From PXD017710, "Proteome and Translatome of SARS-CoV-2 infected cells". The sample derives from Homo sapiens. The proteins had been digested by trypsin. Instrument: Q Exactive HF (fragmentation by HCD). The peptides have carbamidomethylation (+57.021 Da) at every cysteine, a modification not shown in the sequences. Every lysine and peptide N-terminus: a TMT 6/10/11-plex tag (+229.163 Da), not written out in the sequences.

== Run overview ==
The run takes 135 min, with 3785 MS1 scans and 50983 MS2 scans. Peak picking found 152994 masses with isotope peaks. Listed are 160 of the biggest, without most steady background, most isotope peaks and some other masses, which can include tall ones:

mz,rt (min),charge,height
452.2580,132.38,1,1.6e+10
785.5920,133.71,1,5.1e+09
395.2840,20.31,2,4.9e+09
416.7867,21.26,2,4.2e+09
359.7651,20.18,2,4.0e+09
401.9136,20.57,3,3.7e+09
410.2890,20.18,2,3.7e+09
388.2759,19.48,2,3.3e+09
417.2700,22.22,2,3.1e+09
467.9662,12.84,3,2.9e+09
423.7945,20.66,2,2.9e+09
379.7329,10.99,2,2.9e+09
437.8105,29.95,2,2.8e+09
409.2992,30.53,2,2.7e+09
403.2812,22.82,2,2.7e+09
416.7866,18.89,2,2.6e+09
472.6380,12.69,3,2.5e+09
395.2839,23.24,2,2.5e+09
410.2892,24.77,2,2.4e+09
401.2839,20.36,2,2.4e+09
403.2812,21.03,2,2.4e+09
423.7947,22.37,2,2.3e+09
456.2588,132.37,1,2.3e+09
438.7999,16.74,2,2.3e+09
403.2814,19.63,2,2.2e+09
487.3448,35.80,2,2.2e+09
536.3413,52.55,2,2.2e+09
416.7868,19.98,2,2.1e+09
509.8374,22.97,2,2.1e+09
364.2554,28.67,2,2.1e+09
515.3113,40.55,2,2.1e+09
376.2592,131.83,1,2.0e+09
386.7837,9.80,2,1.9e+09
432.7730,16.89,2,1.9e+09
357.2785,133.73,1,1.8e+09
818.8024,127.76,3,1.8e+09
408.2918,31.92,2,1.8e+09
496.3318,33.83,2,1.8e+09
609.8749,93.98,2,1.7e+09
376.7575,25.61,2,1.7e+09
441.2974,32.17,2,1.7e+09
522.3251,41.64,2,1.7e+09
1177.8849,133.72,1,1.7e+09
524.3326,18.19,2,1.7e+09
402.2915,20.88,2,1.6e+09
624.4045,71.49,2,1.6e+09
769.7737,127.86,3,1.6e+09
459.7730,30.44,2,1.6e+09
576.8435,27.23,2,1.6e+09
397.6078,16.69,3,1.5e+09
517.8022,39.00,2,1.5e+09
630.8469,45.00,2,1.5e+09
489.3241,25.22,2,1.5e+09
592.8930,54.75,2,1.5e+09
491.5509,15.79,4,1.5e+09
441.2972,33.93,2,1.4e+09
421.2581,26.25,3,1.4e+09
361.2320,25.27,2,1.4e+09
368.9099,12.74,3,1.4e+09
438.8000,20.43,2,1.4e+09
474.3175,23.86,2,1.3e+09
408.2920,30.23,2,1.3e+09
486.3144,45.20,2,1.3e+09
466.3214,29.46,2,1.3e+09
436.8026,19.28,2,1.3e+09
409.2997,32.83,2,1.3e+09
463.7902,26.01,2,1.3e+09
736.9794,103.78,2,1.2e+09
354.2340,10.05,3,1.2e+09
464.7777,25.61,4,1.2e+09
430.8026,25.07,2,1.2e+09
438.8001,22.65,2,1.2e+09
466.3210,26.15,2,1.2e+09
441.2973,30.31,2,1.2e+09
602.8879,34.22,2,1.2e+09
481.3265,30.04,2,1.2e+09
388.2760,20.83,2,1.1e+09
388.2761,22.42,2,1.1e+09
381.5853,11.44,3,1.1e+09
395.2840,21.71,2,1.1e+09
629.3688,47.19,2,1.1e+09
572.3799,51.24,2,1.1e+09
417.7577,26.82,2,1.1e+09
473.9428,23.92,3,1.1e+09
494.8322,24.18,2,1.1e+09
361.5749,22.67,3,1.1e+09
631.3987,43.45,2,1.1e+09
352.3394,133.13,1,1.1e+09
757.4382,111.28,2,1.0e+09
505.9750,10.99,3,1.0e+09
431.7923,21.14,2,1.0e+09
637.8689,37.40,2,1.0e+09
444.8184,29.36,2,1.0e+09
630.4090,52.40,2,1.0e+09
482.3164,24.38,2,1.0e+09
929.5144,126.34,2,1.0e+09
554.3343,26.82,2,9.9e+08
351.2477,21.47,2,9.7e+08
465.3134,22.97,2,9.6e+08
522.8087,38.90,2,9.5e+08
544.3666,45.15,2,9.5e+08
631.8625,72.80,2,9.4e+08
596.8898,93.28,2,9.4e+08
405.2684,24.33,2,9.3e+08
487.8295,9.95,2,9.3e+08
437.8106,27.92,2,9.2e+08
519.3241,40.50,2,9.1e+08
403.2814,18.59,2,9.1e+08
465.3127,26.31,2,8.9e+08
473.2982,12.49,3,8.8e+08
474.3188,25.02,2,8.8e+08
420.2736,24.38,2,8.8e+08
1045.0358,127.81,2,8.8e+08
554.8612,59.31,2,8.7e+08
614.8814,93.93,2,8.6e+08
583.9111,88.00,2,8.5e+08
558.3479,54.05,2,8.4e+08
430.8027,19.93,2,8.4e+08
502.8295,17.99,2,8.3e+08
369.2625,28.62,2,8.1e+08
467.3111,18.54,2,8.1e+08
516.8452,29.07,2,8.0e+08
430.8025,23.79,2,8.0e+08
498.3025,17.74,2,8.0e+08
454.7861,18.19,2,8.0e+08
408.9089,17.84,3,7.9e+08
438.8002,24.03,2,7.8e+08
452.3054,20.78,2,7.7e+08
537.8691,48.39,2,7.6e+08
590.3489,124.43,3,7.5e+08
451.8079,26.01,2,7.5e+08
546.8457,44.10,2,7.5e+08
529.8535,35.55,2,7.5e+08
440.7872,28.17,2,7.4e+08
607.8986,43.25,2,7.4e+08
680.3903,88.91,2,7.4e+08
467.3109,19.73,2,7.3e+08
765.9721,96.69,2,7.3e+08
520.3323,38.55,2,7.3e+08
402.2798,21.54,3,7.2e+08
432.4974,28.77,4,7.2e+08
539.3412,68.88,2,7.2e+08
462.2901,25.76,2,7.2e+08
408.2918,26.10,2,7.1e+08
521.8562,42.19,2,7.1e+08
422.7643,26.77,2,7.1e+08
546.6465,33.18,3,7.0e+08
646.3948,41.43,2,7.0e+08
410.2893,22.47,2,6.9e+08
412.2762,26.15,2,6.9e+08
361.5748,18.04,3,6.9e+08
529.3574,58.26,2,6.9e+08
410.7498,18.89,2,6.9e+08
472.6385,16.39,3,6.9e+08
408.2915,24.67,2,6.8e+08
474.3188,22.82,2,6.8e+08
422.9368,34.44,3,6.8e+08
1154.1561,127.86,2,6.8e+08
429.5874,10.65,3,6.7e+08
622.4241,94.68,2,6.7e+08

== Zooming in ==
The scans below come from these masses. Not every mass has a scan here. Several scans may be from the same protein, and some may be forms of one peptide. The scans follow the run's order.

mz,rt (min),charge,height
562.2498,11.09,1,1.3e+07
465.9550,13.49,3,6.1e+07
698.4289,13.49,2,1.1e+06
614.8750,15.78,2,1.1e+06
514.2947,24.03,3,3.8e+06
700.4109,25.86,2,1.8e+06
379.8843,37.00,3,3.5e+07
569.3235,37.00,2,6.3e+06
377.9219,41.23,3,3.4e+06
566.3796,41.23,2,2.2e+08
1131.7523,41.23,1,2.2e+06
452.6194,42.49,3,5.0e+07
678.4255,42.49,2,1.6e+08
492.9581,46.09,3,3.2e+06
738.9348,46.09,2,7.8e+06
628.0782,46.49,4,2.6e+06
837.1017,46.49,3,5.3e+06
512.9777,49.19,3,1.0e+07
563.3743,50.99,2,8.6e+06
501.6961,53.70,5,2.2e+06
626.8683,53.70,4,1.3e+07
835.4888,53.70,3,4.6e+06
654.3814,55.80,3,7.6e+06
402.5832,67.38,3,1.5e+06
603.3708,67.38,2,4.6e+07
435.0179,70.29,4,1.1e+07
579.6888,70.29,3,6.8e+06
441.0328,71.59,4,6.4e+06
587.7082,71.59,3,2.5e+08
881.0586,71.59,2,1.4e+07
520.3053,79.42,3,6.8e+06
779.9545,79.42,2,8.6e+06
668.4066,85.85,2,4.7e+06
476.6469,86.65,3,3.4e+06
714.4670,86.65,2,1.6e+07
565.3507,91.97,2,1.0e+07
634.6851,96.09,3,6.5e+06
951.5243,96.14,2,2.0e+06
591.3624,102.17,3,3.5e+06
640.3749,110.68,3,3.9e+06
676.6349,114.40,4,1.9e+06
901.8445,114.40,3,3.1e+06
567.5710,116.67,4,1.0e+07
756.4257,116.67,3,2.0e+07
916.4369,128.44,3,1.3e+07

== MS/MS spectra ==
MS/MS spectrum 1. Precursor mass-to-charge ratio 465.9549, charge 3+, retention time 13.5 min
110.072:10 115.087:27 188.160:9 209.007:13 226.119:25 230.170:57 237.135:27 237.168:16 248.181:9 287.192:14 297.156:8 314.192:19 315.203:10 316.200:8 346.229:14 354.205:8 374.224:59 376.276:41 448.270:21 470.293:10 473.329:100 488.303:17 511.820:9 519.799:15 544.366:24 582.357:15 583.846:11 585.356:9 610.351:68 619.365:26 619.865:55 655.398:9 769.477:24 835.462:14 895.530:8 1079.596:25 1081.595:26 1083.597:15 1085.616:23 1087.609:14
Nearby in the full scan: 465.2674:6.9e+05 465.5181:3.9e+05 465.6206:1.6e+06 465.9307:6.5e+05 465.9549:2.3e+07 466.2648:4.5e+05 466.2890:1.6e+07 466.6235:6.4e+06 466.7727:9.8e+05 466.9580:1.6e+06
Peptide call: GSPRPQAPK, firm, 99%
Fragment annotation:
y1: 376.28
y2: 473.33
y2 2+: 237.17
y3: 544.37
y5: 769.48
y7 2+: 511.82
b1: 287.19
b2: 374.22
b4 2+: 314.19
y4-NH3: 655.40
b4-NH3: 610.35
b5-NH3 2+: 354.21
b6-NH3: 835.46
a2: 346.23
PQ internal: 226.12
PQA internal: 297.16
intact tag: 230.17

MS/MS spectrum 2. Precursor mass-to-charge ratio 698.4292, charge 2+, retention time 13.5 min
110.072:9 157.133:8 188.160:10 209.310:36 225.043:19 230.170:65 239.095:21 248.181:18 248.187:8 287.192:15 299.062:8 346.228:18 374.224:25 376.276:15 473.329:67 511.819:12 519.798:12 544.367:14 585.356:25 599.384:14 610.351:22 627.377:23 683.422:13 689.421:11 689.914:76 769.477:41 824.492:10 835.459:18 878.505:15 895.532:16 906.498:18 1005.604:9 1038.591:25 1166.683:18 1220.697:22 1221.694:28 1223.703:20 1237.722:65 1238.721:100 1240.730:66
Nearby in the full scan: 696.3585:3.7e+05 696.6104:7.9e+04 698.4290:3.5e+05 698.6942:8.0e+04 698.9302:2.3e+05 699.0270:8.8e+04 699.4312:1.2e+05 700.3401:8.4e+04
The same neutral mass as scan 1, at another charge and at about the same time. The peaks in common include that scan's b1, b2, y1, y2, y3, y5 and y7 2+.
Peptide call: GSPRPQAPK, firm, 99%
Fragment annotation:
y1: 376.28
y2: 473.33
y3: 544.37
y5: 769.48
y7 2+: 511.82
b1: 287.19
b2: 374.22
b4: 627.38
y7-NH3: 1005.60
b4-NH3: 610.35
b6-NH3: 835.46
b7-NH3: 906.50
a2: 346.23
a4: 599.38
precursor-H2O 2+: 689.42
precursor-NH3 2+: 689.91
intact tag: 230.17

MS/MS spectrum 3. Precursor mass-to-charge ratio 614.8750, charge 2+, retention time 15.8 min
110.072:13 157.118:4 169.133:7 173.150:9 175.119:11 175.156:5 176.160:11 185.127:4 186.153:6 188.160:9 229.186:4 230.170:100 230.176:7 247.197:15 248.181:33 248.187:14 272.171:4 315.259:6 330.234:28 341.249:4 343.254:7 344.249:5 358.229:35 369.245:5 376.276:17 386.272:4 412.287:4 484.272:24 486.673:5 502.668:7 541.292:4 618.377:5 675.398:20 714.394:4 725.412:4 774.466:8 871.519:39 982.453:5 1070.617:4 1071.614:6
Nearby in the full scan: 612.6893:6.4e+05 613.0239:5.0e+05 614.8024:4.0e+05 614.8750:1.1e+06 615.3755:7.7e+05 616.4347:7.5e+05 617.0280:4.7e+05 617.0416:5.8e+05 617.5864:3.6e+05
Peptide call: QPVGGGQK, firm, 99%
Fragment annotation:
y1: 376.28
y4: 618.38
y5: 675.40
y6: 774.47
y7: 871.52
b1: 358.23
b6: 725.41
a1: 330.23
intact tag: 230.17

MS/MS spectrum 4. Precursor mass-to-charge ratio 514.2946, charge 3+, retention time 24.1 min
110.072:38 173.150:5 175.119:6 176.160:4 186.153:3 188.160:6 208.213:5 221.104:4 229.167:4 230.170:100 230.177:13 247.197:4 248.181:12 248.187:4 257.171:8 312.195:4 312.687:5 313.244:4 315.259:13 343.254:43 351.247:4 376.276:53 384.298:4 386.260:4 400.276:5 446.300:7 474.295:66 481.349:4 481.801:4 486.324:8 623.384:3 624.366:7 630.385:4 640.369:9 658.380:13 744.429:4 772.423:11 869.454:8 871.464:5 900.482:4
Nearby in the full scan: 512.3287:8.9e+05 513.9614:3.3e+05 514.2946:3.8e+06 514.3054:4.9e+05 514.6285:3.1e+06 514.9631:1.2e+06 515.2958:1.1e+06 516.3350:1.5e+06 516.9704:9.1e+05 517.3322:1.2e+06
Peptide call: LMPSNQQHK, firm, 99%
Fragment annotation:
y1: 376.28
y2 2+: 257.17
b1: 343.25
b2: 474.30
b4: 658.38
b5: 772.42
b6: 900.48
y3-H2O: 623.38
y3-NH3: 624.37
y3-NH3 2+: 312.69
b4-H2O: 640.37
a1: 315.26
a2: 446.30
a4: 630.39
a5: 744.43
immonium H: 110.07
intact tag: 230.17

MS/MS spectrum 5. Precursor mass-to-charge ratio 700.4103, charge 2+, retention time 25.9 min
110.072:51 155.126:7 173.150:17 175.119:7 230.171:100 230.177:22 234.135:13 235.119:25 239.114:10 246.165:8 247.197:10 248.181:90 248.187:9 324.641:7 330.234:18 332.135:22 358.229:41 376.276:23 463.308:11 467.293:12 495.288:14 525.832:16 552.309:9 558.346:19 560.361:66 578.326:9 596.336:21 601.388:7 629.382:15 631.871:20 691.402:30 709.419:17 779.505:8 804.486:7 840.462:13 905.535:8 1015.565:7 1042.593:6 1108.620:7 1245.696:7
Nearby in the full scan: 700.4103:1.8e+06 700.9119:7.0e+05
Peptide call: QHTIMPSK, firm, 99%
Fragment annotation:
y1: 376.28
y2: 463.31
y3: 560.36
y4: 691.40
y5: 804.49
y6: 905.54
y7: 1042.59
b1: 358.23
b2: 495.29
b3: 596.34
b4: 709.42
b5: 840.46
b3-H2O: 578.33
a1: 330.23
a2: 467.29
HT internal: 239.11
immonium H: 110.07
intact tag: 230.17

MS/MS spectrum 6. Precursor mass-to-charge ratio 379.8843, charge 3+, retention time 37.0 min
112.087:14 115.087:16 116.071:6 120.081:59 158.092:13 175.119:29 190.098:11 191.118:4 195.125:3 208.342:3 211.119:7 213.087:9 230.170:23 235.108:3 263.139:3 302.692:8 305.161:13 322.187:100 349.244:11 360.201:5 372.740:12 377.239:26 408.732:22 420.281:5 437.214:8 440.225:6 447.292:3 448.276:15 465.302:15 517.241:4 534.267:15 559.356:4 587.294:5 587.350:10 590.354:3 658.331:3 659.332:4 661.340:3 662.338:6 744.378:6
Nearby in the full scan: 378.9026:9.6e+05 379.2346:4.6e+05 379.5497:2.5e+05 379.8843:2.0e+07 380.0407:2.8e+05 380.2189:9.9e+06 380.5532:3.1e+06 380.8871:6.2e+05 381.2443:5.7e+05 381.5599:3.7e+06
Peptide call: FARPDFR, firm, 99%
Fragment annotation:
y1: 175.12
y2: 322.19
y3: 437.21
y4: 534.27
b1: 377.24
b2: 448.28
b3 2+: 302.69
b5 2+: 408.73
y1-NH3: 158.09
y2-NH3: 305.16
y4-NH3: 517.24
y6-NH3: 744.38
b3-NH3: 587.35
a1: 349.24
a2: 420.28
PD internal: 213.09
ARPD internal: 440.23
immonium R-NH3: 112.09
immonium F: 120.08
intact tag: 230.17

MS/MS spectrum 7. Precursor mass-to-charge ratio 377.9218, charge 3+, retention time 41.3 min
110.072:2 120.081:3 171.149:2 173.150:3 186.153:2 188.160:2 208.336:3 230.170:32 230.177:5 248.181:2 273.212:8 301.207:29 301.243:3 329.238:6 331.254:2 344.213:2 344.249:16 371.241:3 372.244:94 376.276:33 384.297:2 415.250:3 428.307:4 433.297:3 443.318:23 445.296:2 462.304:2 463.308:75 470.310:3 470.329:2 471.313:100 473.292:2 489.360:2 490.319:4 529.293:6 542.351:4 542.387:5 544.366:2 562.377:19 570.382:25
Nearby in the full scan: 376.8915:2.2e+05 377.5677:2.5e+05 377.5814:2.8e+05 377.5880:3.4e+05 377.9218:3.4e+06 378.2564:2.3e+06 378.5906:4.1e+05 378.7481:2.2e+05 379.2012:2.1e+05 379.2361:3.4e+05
Peptide call: AAVVVSK, firm, 99%
Fragment annotation:
y1: 376.28
y2: 463.31
y3: 562.38
b1: 301.21
b2: 372.24
b3: 471.31
b4: 570.38
y2-H2O: 445.30
y3-H2O: 544.37
a1: 273.21
a2: 344.25
a3: 443.32
a4: 542.39
intact tag: 230.17

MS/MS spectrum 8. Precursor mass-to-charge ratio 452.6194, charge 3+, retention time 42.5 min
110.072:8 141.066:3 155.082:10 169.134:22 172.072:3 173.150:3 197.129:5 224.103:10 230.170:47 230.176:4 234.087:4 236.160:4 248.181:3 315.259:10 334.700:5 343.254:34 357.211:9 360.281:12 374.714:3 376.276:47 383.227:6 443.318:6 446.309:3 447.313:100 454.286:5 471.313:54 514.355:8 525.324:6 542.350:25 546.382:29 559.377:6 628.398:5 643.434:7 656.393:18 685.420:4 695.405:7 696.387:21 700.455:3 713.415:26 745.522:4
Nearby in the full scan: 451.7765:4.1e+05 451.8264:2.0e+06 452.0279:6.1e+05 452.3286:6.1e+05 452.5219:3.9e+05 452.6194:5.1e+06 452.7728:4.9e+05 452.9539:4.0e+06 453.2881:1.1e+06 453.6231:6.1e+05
Peptide call: LQANGPVAK, firm, 99%
Fragment annotation:
y1: 376.28
y2: 447.31
y3: 546.38
y4: 643.43
y5: 700.46
b1: 343.25
b2: 471.31
b3: 542.35
b4: 656.39
b5: 713.42
b2-NH3: 454.29
b3-NH3: 525.32
b5-H2O: 695.41
b5-NH3: 696.39
a1: 315.26
a2: 443.32
a3: 514.36
a4: 628.40
a5: 685.42
GP internal: 155.08
PV-CO internal: 169.13
NG internal: 172.07
PV internal: 197.13
intact tag: 230.17

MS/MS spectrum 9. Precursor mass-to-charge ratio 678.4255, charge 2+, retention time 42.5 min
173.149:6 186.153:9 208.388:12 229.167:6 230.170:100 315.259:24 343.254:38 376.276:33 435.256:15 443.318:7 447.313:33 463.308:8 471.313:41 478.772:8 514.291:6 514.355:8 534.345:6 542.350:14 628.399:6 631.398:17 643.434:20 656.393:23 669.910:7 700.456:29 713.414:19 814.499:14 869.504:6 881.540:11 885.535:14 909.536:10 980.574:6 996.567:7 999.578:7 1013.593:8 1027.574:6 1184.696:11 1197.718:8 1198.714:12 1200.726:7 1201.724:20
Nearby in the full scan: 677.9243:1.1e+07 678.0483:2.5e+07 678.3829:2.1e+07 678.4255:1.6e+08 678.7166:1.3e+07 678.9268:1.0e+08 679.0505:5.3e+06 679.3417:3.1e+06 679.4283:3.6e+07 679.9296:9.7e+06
The same neutral mass as scan 8, at another charge and at about the same time. The peaks in common include that scan's b2, b3, b4, b5, y1, y2, y4 and y5.
Peptide call: LQANGPVAK, firm, 99%
Fragment annotation:
y1: 376.28
y2: 447.31
y4: 643.43
y5: 700.46
y6: 814.50
y7: 885.54
y8: 1013.59
b1: 343.25
b2: 471.31
b3: 542.35
b4: 656.39
b5: 713.41
b7: 909.54
b8: 980.57
y8-NH3: 996.57
a1: 315.26
a2: 443.32
a3: 514.36
a4: 628.40
a7: 881.54
precursor-NH3 2+: 669.91
intact tag: 230.17
Probable co-eluting peptide: RPISADSAIM(ox)NPASK, charge 3, m/z 678.05; its peaks: y2 463.31, y3 534.35, y4 631.40, b6 869.50, b8 1027.57

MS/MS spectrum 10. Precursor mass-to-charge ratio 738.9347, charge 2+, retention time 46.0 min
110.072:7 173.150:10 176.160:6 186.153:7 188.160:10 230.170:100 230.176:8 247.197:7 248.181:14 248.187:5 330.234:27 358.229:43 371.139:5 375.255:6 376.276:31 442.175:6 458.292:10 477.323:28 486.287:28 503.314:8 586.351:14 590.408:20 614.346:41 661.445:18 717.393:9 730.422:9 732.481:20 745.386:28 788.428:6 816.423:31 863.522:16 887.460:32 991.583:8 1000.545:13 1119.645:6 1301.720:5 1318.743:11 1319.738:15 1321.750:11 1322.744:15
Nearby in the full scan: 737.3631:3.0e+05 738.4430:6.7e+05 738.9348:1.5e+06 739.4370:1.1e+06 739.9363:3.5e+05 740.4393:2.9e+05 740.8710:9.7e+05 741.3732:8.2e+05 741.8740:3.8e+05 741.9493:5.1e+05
Peptide call: QQQMAALTK, firm, 99%
Fragment annotation:
y1: 376.28
y2: 477.32
y3: 590.41
y4: 661.45
y5: 732.48
y6: 863.52
y7: 991.58
y8: 1119.65
b1: 358.23
b2: 486.29
b3: 614.35
b4: 745.39
b5: 816.42
b6: 887.46
b7: 1000.55
a1: 330.23
a2: 458.29
a3: 586.35
a4: 717.39
a5: 788.43
precursor-NH3 2+: 730.42
intact tag: 230.17

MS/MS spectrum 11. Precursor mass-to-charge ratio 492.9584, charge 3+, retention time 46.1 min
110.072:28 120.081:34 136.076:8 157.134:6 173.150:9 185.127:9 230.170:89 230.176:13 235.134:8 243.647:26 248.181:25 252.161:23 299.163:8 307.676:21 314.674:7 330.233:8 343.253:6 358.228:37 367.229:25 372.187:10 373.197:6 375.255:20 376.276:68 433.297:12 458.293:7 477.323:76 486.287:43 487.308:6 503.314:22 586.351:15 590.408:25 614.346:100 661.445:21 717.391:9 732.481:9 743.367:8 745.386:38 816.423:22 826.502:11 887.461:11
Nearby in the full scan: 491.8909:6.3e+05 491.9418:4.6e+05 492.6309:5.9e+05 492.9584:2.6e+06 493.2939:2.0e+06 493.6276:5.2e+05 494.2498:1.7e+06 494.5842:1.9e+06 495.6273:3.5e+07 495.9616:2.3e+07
The same neutral mass as scan 10, at another charge and at about the same time. Recurring here: that scan's b4, b5, b6, y1, y2, y3, y4 and y5.
Peptide call: QQQMAALTK, firm, 99%
Fragment annotation:
y1: 376.28
y2: 477.32
y3: 590.41
y4: 661.45
y5: 732.48
b1: 358.23
b2: 486.29
b3: 614.35
b4: 745.39
b5: 816.42
b6: 887.46
a1: 330.23
a2: 458.29
a3: 586.35
a4: 717.39
AL-CO internal: 157.13
AL internal: 185.13
intact tag: 230.17

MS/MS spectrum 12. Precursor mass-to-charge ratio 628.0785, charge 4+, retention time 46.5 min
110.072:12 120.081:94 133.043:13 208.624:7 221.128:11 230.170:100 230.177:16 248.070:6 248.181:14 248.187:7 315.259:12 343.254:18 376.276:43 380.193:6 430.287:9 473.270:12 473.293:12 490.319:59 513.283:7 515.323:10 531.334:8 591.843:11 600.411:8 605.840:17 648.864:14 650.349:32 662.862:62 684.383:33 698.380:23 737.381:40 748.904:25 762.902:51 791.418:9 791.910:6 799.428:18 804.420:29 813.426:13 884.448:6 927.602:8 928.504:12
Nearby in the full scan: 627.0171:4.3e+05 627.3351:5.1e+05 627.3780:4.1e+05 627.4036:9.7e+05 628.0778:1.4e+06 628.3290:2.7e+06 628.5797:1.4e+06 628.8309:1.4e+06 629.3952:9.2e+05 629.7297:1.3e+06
Peptide call: LSTSGNRPPANAETFSCNK, firm, 99%
Fragment annotation:
y1: 376.28
y2: 490.32
y3: 650.35
y4: 737.38
y5: 884.45
b1: 343.25
b2: 430.29
b3: 531.33
b7 2+: 473.27
b10 2+: 605.84
b11 2+: 662.86
b12 2+: 698.38
b13 2+: 762.90
b14 2+: 813.43
y2-NH3: 473.29
b7-NH3: 928.50
b8-NH3 2+: 513.28
b14-H2O 2+: 804.42
a1: 315.26
SC internal: 248.07
PPAN internal: 380.19
immonium F: 120.08
immonium C(cam): 133.04
intact tag: 230.17

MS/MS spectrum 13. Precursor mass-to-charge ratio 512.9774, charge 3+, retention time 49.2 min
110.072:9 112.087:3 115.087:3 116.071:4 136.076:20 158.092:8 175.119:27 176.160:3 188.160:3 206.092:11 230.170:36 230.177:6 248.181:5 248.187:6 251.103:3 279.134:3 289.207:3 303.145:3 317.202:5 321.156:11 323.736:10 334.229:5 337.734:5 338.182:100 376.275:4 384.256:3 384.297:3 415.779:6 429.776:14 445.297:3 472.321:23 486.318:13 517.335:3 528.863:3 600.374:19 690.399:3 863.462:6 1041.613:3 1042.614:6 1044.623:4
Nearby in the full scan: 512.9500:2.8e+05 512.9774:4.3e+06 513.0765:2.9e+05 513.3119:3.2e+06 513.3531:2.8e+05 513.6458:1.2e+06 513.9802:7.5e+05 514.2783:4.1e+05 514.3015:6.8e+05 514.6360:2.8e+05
Peptide call: SKPSLIDYR, firm, 99%
Fragment annotation:
y1: 175.12
y2: 338.18
y7: 863.46
b1: 317.20
b2 2+: 337.73
b4 2+: 429.78
b5 2+: 486.32
b7 2+: 600.37
y1-NH3: 158.09
y2-NH3: 321.16
a1: 289.21
immonium R-NH3: 112.09
immonium Y: 136.08
intact tag: 230.17

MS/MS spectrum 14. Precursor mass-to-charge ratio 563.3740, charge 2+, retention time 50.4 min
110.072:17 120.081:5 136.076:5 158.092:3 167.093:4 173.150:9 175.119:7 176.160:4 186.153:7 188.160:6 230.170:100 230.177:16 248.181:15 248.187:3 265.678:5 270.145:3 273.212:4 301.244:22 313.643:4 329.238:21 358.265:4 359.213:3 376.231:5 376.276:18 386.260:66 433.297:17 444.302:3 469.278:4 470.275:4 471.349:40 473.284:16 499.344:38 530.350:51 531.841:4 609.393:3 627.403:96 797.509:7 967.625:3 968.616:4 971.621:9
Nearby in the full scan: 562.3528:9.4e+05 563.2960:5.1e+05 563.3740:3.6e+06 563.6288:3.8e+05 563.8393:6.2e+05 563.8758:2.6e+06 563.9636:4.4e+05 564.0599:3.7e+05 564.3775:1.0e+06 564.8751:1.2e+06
Peptide call: VGLPPGK, firm, 99%
Fragment annotation:
y1: 376.28
y2: 433.30
y3: 530.35
y4: 627.40
y6: 797.51
b1: 329.24
b2: 386.26
b3: 499.34
y4-H2O: 609.39
a1: 301.24
a2: 358.27
a3: 471.35
intact tag: 230.17

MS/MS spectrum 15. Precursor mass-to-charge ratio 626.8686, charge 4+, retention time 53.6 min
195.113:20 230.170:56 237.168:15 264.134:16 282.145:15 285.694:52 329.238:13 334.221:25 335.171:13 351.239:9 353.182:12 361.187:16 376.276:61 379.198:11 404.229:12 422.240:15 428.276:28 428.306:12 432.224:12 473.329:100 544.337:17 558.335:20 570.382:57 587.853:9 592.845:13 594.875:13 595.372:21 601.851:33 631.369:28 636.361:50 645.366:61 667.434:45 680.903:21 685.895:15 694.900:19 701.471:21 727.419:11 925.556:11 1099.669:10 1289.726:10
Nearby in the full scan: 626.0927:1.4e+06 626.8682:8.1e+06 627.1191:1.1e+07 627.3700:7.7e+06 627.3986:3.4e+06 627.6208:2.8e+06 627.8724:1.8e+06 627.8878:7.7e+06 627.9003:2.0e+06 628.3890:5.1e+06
Peptide call: NKPGPYSSVPPPSAPPPK, firm, 99%
Fragment annotation:
y1: 376.28
y2: 473.33
y2 2+: 237.17
y3: 570.38
y3 2+: 285.69
y4: 667.43
y4 2+: 334.22
b2: 701.47
b2 2+: 351.24
b4 2+: 428.28
b6 2+: 558.34
b7 2+: 601.85
b8: 1289.73
b8 2+: 645.37
b9 2+: 694.90
b7-H2O 2+: 592.85
b8-H2O 2+: 636.36
b9-H2O 2+: 685.90
PP internal: 195.11
PPS-H2O internal: 264.13
PPS internal: 282.15
PPSA internal: 353.18
PPPS internal: 379.20
intact tag: 230.17

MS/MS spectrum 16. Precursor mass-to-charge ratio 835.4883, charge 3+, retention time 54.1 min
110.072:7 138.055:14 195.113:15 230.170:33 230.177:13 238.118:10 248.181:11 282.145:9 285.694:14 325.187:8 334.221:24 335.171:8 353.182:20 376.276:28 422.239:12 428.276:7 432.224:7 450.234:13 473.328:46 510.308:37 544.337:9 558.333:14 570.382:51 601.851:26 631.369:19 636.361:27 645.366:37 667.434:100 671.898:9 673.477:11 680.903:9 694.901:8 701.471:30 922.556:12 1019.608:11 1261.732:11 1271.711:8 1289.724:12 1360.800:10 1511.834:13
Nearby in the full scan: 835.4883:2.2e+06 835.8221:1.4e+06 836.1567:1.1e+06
The same neutral mass as scan 15, at another charge. Shared peaks include scan 15's b8 2+, b9 2+, y1, y2, y3, y3 2+, y4 and y4 2+.
Peptide call: NKPGPYSSVPPPSAPPPK, firm, 99%
Fragment annotation:
y1: 376.28
y2: 473.33
y3: 570.38
y3 2+: 285.69
y4: 667.43
y4 2+: 334.22
y7: 922.56
y8: 1019.61
y8 2+: 510.31
b2: 701.47
b4 2+: 428.28
b6 2+: 558.33
b7 2+: 601.85
b8: 1289.72
b8 2+: 645.37
b9 2+: 694.90
b8-H2O: 1271.71
b8-H2O 2+: 636.36
a2: 673.48
a8: 1261.73
PP internal: 195.11
PPS internal: 282.15
PPSA internal: 353.18
PPPSA internal: 450.23
intact tag: 230.17

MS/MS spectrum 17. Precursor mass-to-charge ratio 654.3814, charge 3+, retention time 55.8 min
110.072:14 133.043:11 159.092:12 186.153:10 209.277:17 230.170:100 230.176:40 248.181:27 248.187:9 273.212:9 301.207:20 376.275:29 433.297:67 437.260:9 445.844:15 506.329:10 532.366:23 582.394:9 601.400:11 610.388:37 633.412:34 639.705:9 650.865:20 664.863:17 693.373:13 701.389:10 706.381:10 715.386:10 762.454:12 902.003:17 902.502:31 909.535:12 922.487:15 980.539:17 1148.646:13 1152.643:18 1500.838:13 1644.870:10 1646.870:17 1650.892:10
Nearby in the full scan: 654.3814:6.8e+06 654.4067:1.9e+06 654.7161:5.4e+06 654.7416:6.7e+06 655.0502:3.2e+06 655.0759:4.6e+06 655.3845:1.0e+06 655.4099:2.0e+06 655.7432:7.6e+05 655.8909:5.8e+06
Peptide call: ALGRPTTLCETVGK, firm, 99%
Fragment annotation:
y1: 376.28
y2: 433.30
y3: 532.37
y4: 633.41
y5: 762.45
y6: 922.49
b1: 301.21
b10 2+: 664.86
b11 2+: 715.39
b4-NH3: 610.39
b7-NH3: 909.54
b11-H2O 2+: 706.38
a1: 273.21
immonium C(cam): 133.04
intact tag: 230.17

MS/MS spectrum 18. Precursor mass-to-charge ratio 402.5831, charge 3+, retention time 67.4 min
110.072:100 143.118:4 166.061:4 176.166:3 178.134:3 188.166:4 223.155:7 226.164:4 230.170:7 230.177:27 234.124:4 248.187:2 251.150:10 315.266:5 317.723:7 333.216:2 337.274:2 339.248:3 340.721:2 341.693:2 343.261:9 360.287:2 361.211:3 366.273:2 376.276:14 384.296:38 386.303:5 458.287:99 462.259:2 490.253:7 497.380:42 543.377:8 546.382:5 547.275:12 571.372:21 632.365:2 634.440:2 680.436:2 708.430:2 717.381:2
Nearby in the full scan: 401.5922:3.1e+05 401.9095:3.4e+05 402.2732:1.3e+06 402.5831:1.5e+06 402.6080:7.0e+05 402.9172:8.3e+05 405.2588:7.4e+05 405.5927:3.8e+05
Peptide call: MEGIGLK, good, 90%
Fragment annotation:
y1: 376.28
y3: 546.38
b1: 361.21
b2: 490.25
b3: 547.28
b5: 717.38
a1: 333.22
a2: 462.26
intact tag: 230.17

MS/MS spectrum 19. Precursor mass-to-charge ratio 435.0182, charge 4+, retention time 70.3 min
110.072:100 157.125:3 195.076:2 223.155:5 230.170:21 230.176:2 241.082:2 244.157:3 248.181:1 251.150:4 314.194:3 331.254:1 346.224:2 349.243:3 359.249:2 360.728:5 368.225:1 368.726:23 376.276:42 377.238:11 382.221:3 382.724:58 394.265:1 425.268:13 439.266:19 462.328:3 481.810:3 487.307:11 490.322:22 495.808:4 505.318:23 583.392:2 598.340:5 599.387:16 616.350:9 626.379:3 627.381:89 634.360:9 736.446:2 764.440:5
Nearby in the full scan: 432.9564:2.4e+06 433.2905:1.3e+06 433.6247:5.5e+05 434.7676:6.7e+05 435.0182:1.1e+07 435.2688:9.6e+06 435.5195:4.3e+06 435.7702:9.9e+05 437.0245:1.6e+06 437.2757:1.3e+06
Peptide call: FLHHLIIEEK, firm, 99%
Fragment annotation:
y1: 376.28
y2: 505.32
y3: 634.36
y6 2+: 487.31
b1: 377.24
b2: 490.32
b3: 627.38
b3 2+: 314.19
b4: 764.44
b4 2+: 382.72
b5 2+: 439.27
b6 2+: 495.81
y1-NH3: 359.25
y2-H2O 2+: 244.16
y3-H2O: 616.35
a1: 349.24
a2: 462.33
a3: 599.39
a4: 736.45
LH-CO internal: 223.16
LH internal: 251.15
immonium H: 110.07
intact tag: 230.17

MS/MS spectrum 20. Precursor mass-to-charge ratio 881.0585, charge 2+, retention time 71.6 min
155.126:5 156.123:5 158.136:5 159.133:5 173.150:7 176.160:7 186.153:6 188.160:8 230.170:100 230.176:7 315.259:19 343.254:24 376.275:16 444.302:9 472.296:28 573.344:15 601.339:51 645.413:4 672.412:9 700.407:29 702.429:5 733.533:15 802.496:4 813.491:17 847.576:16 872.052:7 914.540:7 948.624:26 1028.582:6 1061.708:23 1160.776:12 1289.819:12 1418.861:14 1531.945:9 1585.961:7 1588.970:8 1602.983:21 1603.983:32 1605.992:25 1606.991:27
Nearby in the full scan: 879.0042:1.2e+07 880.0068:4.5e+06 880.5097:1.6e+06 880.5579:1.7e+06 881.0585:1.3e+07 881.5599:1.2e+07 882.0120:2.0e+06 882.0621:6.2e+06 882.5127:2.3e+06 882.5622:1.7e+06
Peptide call: LEEVLTNKK, firm, 99%
Fragment annotation:
y1: 376.28
y2: 733.53
y3: 847.58
y4: 948.62
y5: 1061.71
y6: 1160.78
y7: 1289.82
y7 2+: 645.41
y8: 1418.86
b1: 343.25
b2: 472.30
b3: 601.34
b4: 700.41
b5: 813.49
b6: 914.54
b7: 1028.58
a1: 315.26
a2: 444.30
a3: 573.34
a4: 672.41
precursor-H2O 2+: 872.05
intact tag: 230.17

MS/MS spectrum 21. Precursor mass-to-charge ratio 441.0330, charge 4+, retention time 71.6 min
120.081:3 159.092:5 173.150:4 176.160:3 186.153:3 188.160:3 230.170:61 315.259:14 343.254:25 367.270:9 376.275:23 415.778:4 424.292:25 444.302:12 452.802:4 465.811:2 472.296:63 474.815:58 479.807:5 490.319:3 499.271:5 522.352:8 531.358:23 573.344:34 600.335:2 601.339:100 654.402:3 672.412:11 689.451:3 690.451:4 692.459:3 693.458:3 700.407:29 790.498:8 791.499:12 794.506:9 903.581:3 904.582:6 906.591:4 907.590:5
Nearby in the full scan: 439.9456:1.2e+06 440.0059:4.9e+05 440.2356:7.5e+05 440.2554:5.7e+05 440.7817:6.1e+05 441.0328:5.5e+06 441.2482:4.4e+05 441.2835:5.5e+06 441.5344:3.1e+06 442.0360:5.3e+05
Same neutral mass as scan 20, at another charge and at about the same time. Shared peaks include that scan's b1, b2, b3, b4 and y1.
Peptide call: LEEVLTNKK, firm, 99%
Fragment annotation:
y1: 376.28
y2 2+: 367.27
y3 2+: 424.29
y4 2+: 474.82
y5 2+: 531.36
b1: 343.25
b2: 472.30
b3: 601.34
b4: 700.41
y3-NH3 2+: 415.78
y4-H2O 2+: 465.81
y5-H2O 2+: 522.35
a1: 315.26
a2: 444.30
a3: 573.34
a4: 672.41
intact tag: 230.17

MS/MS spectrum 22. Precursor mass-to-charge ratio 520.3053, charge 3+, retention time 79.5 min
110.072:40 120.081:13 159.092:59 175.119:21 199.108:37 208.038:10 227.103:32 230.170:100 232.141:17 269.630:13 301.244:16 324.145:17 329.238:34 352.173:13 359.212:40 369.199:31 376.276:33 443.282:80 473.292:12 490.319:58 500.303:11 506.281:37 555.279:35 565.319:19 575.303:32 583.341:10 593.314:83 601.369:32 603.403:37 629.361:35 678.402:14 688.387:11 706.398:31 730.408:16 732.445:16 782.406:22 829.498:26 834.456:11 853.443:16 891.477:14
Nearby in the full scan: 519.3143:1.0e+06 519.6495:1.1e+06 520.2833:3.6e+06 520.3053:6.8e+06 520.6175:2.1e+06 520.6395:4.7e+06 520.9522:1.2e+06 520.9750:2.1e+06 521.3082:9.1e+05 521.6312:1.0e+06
Peptide call: VNWTPEINK, firm, 99%
Fragment annotation:
y1: 376.28
y2: 490.32
y3: 603.40
y4: 732.45
y5: 829.50
b1: 329.24
b2: 443.28
b3: 629.36
b4: 730.41
y2-NH3: 473.29
a1: 301.24
a3: 601.37
immonium W: 159.09
intact tag: 230.17
Probable co-eluting peptide: EFSLAGGIWHGR, charge 3, m/z 520.28; its peaks: y1 175.12, y2 232.14, y3 369.20, b2 506.28, y4 555.28, b3 593.31, b4 706.40, y7 782.41, b6 834.46, y8 853.44, b7 891.48

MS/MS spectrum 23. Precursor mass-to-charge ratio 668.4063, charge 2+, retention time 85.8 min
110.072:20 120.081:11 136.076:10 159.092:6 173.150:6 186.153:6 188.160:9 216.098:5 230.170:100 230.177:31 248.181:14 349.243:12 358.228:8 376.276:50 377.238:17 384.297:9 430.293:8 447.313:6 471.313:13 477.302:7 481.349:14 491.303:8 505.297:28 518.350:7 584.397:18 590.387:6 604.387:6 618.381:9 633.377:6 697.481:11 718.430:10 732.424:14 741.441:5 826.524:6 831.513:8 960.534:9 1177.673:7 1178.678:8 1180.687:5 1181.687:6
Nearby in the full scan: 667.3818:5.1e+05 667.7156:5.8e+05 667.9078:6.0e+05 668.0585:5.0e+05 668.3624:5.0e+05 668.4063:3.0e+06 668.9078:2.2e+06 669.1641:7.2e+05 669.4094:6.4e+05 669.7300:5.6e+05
Peptide call: FQLNLDK, firm, 99%
Fragment annotation:
y1: 376.28
y2: 491.30
y3: 604.39
y4: 718.43
y5: 831.51
b1: 377.24
b2: 505.30
b3: 618.38
b4: 732.42
b6: 960.53
a1: 349.24
a2: 477.30
a3: 590.39
immonium F: 120.08
intact tag: 230.17

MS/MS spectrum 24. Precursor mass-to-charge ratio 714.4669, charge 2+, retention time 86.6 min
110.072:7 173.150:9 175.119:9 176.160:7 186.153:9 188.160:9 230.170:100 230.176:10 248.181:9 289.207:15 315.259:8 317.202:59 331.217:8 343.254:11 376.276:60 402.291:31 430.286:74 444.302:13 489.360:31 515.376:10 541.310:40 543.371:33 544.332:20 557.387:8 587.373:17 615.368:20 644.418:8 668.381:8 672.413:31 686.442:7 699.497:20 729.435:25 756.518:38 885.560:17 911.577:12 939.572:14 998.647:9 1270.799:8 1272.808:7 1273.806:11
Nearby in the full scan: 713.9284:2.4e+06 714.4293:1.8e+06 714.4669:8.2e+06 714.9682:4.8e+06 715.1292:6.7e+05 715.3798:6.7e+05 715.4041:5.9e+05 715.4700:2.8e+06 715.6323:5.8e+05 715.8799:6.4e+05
Peptide call: SIIEGPIIK, firm, 99%
Fragment annotation:
y1: 376.28
y2: 489.36
y4: 699.50
y5: 756.52
y6: 885.56
y7: 998.65
b1: 317.20
b2: 430.29
b3: 543.37
b4: 672.41
b5: 729.44
b7: 939.57
a1: 289.21
a2: 402.29
a3: 515.38
a4: 644.42
a7: 911.58
intact tag: 230.17

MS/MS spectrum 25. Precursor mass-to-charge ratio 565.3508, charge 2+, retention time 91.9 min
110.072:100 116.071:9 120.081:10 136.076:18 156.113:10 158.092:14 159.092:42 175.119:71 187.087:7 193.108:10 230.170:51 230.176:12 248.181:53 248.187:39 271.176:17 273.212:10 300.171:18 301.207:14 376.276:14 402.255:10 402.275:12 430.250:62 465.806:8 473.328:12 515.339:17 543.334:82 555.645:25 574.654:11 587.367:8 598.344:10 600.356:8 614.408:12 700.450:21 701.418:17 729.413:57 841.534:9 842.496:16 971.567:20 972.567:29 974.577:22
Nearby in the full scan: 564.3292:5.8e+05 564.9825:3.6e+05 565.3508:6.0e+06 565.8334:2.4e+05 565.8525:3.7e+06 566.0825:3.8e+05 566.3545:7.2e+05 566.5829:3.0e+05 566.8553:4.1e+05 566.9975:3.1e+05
Peptide call: AEIWLIR, firm, 99%
Fragment annotation:
y1: 175.12
y4: 587.37
y5: 700.45
b1: 301.21
b2: 430.25
b3: 543.33
b4: 729.41
b5: 842.50
y1-NH3: 158.09
y2-NH3: 271.18
a1: 273.21
a2: 402.26
a3: 515.34
a4: 701.42
IW internal: 300.17
immonium W: 159.09
intact tag: 230.17

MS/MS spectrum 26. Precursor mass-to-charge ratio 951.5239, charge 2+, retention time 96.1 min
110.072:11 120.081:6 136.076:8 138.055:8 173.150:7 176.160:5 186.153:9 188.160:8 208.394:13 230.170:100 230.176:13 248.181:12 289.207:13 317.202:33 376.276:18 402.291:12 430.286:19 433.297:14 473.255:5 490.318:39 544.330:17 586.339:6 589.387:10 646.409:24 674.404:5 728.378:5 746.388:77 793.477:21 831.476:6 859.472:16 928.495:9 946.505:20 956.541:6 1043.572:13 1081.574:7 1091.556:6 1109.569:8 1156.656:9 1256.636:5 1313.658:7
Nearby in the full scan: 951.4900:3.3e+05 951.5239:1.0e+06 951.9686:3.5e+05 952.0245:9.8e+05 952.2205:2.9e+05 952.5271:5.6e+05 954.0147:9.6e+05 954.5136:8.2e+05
Peptide call: SLNSDISYFGVGGK, firm, 99%
Fragment annotation:
y1: 376.28
y2: 433.30
y3: 490.32
y4: 589.39
y5: 646.41
y6: 793.48
y7: 956.54
y8: 1043.57
y9: 1156.66
b1: 317.20
b2: 430.29
b3: 544.33
b5: 746.39
b6: 859.47
b7: 946.51
b8: 1109.57
b9: 1256.64
b10: 1313.66
b5-H2O: 728.38
b7-H2O: 928.50
b8-H2O: 1091.56
a1: 289.21
a2: 402.29
a6: 831.48
a8: 1081.57
immonium F: 120.08
immonium Y: 136.08
intact tag: 230.17

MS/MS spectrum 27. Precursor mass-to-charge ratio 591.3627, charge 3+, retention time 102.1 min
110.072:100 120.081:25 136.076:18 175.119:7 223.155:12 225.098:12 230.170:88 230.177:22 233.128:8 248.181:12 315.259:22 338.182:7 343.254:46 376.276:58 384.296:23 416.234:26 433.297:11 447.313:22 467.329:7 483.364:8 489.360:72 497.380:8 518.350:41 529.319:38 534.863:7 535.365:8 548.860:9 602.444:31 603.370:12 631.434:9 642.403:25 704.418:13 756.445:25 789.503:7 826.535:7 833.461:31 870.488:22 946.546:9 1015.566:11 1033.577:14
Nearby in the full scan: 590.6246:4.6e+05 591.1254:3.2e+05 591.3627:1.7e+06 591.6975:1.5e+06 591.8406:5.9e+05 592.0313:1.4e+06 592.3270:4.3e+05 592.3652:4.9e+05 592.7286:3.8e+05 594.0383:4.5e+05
Peptide call: IPYTELSHIIK, firm, 99%
Fragment annotation:
y1: 376.28
y2: 489.36
y3: 602.44
y5: 826.54
b1: 343.25
b3: 603.37
b4: 704.42
b5: 833.46
b6: 946.55
b7: 1033.58
b7-H2O: 1015.57
a1: 315.26
SH internal: 225.10
LSH internal: 338.18
immonium H: 110.07
immonium Y: 136.08
intact tag: 230.17

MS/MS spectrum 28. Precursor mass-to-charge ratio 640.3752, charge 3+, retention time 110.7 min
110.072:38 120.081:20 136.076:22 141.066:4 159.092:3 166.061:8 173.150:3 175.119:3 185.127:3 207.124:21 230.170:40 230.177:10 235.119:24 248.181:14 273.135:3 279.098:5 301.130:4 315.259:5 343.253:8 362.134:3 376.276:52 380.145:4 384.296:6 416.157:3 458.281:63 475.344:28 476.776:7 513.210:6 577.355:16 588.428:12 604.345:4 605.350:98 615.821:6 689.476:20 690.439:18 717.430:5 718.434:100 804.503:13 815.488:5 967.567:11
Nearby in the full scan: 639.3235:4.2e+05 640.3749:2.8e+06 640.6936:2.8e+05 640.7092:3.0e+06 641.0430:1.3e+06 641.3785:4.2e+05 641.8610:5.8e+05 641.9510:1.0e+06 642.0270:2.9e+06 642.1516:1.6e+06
Peptide call: IDFLPHYDTLVK, firm, 99%
Fragment annotation:
y1: 376.28
y2: 475.34
y3: 588.43
y4: 689.48
y5: 804.50
y6: 967.57
b1: 343.25
b2: 458.28
b3: 605.35
b4: 718.43
b5: 815.49
b6 2+: 476.78
b8 2+: 615.82
a1: 315.26
a3: 577.36
a4: 690.44
PH-CO internal: 207.12
PH internal: 235.12
HY-CO internal: 273.14
YD internal: 279.10
HY internal: 301.13
YDT-H2O internal: 362.13
YDT internal: 380.15
HYD internal: 416.16
PHYD internal: 513.21
immonium H: 110.07
immonium F: 120.08
immonium Y: 136.08
intact tag: 230.17

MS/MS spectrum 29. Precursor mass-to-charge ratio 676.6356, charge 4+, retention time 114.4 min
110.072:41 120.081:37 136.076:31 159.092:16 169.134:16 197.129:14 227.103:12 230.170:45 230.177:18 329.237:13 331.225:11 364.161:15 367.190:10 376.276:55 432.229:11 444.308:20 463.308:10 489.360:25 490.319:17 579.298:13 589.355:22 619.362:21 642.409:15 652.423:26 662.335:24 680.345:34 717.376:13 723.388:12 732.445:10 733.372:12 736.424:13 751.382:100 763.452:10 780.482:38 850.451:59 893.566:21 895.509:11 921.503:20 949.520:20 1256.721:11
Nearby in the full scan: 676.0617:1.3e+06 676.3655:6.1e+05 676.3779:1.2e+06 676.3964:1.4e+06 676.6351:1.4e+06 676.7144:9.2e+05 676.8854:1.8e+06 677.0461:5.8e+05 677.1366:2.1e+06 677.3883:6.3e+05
Peptide call: DSFTAVVITGVQPEHIQYLK, firm, 99%
Fragment annotation:
y1: 376.28
y2: 489.36
y3: 652.42
y4: 780.48
y5: 893.57
y8: 1256.72
b2: 432.23
b3: 579.30
b4: 680.35
b5: 751.38
b6: 850.45
b7: 949.52
y4-NH3: 763.45
b4-H2O: 662.34
b5-H2O: 733.37
a5: 723.39
PE internal: 227.10
PEH internal: 364.16
immonium H: 110.07
immonium F: 120.08
immonium Y: 136.08
intact tag: 230.17

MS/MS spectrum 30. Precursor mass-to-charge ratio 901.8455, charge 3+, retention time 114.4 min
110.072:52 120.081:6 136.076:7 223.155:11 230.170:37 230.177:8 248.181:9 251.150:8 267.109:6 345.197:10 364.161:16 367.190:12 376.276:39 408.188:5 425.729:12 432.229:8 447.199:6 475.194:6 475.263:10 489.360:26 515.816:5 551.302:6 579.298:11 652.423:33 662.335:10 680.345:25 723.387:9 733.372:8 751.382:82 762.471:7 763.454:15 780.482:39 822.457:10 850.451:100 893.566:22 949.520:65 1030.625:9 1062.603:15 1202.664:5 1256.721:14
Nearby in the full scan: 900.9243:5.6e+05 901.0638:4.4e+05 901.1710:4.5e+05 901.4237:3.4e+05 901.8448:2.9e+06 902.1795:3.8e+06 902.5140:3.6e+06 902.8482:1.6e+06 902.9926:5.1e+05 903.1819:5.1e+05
Same neutral mass as scan 29, in a different charge state and at about the same time. The peaks in common include scan 29's b6, b7, y1, y2, y3, y4, y5 and y8.
Peptide call: DSFTAVVITGVQPEHIQYLK, firm, 99%
Fragment annotation:
y1: 376.28
y2: 489.36
y3: 652.42
y4: 780.48
y5: 893.57
y6: 1030.63
y6 2+: 515.82
y8: 1256.72
b1: 345.20
b2: 432.23
b3: 579.30
b4: 680.35
b5: 751.38
b6: 850.45
b7: 949.52
b8: 1062.60
y4-H2O: 762.47
y4-NH3: 763.45
b4-H2O: 662.34
b5-H2O: 733.37
b10-H2O: 1202.66
a3: 551.30
a5: 723.39
a6: 822.46
HI-CO internal: 223.16
HI internal: 251.15
EH internal: 267.11
PEH internal: 364.16
immonium H: 110.07
immonium F: 120.08
immonium Y: 136.08
intact tag: 230.17

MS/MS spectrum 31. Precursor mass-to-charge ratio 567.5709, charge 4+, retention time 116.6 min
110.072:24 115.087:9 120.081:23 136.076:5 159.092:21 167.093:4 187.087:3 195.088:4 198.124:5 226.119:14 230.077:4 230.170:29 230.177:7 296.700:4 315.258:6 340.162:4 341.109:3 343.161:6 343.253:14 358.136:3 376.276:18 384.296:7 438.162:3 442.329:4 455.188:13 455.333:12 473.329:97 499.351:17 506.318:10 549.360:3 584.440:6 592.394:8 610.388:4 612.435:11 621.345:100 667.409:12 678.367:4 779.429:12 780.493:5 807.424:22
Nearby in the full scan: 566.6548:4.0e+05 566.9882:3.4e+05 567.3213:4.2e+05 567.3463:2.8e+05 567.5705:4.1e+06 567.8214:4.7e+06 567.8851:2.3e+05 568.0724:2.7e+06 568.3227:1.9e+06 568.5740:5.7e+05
Peptide call: LYDWIPQNDLLGHPK, firm, 99%
Fragment annotation:
y1: 376.28
y2: 473.33
y3: 610.39
y4: 667.41
y5: 780.49
b1: 343.25
b2: 506.32
b3: 621.35
b4: 807.42
a1: 315.26
a4: 779.43
GH-CO internal: 167.09
GH internal: 195.09
PQ-CO internal: 198.12
PQ internal: 226.12
ND internal: 230.08
PQN internal: 340.16
NDL internal: 343.16
QND internal: 358.14
PQND internal: 455.19
immonium H: 110.07
immonium Y: 136.08
immonium W: 159.09
intact tag: 230.17

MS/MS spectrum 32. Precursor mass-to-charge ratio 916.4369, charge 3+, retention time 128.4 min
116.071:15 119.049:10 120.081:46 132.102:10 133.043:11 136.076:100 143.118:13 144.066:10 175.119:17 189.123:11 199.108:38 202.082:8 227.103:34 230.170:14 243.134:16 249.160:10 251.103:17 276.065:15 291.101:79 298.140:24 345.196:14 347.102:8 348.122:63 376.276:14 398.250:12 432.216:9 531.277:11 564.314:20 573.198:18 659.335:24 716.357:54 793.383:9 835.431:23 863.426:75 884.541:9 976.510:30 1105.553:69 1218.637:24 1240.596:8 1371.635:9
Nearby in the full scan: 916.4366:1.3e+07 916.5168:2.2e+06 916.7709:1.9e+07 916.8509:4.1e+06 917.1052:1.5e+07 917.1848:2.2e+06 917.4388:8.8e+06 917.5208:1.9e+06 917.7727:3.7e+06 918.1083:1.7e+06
Peptide call: DWQGFLELYLQNSPEACDYGL, firm, 99%
Fragment annotation:
y1: 132.10
y2: 189.12
b1: 345.20
b2: 531.28
b3: 659.34
b4: 716.36
b5: 863.43
b6: 976.51
b7: 1105.55
b8: 1218.64
a5: 835.43
PE-CO internal: 199.11
NS internal: 202.08
PE internal: 227.10
LE internal: 243.13
CD internal: 276.07
PEA internal: 298.14
ACD internal: 347.10
PEACD internal: 573.20
immonium F: 120.08
immonium C(cam): 133.04
immonium Y: 136.08
intact tag: 230.17

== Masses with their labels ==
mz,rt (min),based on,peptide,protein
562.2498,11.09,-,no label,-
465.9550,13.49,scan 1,GSPRPQAPK,NOLC1
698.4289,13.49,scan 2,GSPRPQAPK,NOLC1
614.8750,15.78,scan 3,QPVGGGQK,NOLC1
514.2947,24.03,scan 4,LMPSNQQHK,SMCHD1
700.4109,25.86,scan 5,QHTIMPSK,MTAP
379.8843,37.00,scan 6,FARPDFR,ARL6IP5
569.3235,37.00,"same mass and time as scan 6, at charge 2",FARPDFR,ARL6IP5
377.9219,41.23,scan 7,AAVVVSK,NOLC1
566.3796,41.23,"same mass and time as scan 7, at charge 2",AAVVVSK,NOLC1
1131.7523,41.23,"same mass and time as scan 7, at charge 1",AAVVVSK,NOLC1
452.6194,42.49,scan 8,LQANGPVAK,NOLC1
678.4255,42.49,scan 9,LQANGPVAK,NOLC1
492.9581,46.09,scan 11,QQQMAALTK,SMCHD1
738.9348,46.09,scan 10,QQQMAALTK,SMCHD1
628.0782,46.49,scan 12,LSTSGNRPPANAETFSCNK,SMCHD1
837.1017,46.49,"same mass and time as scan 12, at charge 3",LSTSGNRPPANAETFSCNK,SMCHD1
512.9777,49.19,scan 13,SKPSLIDYR,UGT2A3
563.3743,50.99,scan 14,VGLPPGK,NOLC1
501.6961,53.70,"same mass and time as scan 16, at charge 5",NKPGPYSSVPPPSAPPPK,NOLC1
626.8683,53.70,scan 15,NKPGPYSSVPPPSAPPPK,NOLC1
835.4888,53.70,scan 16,NKPGPYSSVPPPSAPPPK,NOLC1
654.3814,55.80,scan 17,ALGRPTTLCETVGK,UGT2A3
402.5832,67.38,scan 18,MEGIGLK,ARL6IP5
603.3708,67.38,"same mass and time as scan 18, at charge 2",MEGIGLK,ARL6IP5
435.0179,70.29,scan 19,FLHHLIIEEK,SMCHD1
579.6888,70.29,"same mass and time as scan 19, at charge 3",FLHHLIIEEK,SMCHD1
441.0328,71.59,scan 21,LEEVLTNKK,GSTO1
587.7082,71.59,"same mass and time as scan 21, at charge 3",LEEVLTNKK,GSTO1
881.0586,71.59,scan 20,LEEVLTNKK,GSTO1
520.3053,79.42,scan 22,VNWTPEINK,SMCHD1
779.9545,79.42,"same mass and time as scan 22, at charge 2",VNWTPEINK,SMCHD1
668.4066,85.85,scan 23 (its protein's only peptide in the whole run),FQLNLDK,ZMYND8 (rests on one peptide)
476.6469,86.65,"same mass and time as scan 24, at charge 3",SIIEGPIIK,SMCHD1
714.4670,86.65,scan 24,SIIEGPIIK,SMCHD1
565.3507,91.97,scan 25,AEIWLIR,UGT2A3 (or a close relative)
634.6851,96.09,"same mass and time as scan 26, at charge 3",SLNSDISYFGVGGK,SMCHD1
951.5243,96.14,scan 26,SLNSDISYFGVGGK,SMCHD1
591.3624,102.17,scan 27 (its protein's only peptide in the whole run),IPYTELSHIIK,KAT2A (rests on one peptide)
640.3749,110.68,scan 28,IDFLPHYDTLVK,SMCHD1
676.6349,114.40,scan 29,DSFTAVVITGVQPEHIQYLK,SMCHD1
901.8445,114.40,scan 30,DSFTAVVITGVQPEHIQYLK,SMCHD1
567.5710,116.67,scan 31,LYDWIPQNDLLGHPK,UGT2A3
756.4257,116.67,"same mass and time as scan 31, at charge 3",LYDWIPQNDLLGHPK,UGT2A3
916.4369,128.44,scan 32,DWQGFLELYLQNSPEACDYGL,GSTO1

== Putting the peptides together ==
- Scans 1, 2, 3, 7, 8, 9, 14, 15 and 16: 6 peptides of Nucleolar and coiled-body phosphoprotein 1 (NOLC1, Q14978). These scans cover residues 68-76, 112-118, 284-301, 408-415, 537-545 and 573-579 of its 699 residues.
- Scans 4, 10, 11, 12, 19, 22, 24, 26, 28, 29 and 30: 9 peptides of Structural maintenance of chromosomes flexible hinge domain-containing protein 1 (SMCHD1, A6NHR9). These scans cover residues 115-126, 227-240, 305-314, 317-336, 1093-1101, 1310-1318, 1350-1358, 1417-1435 and 1620-1628 of its 2005 residues.
- Scans 6 and 18: 2 peptides of PRA1 family protein 3 (ARL6IP5, O75915). These scans cover residues 21-27 and 152-158 of its 188 residues.
- Scans 13, 17, 25 and 31: 4 peptides of UDP-glucuronosyltransferase 2A3 (UGT2A3, Q6UWM9). These scans cover residues 59-67, 237-257 and 351-365 of its 527 residues. 1 of the peptides could also come from a close relative.
- Scans 20, 21 and 32: 2 peptides of Glutathione S-transferase omega-1 (GSTO1, P78417). These scans cover residues 153-161 and 221-241 of its 241 residues.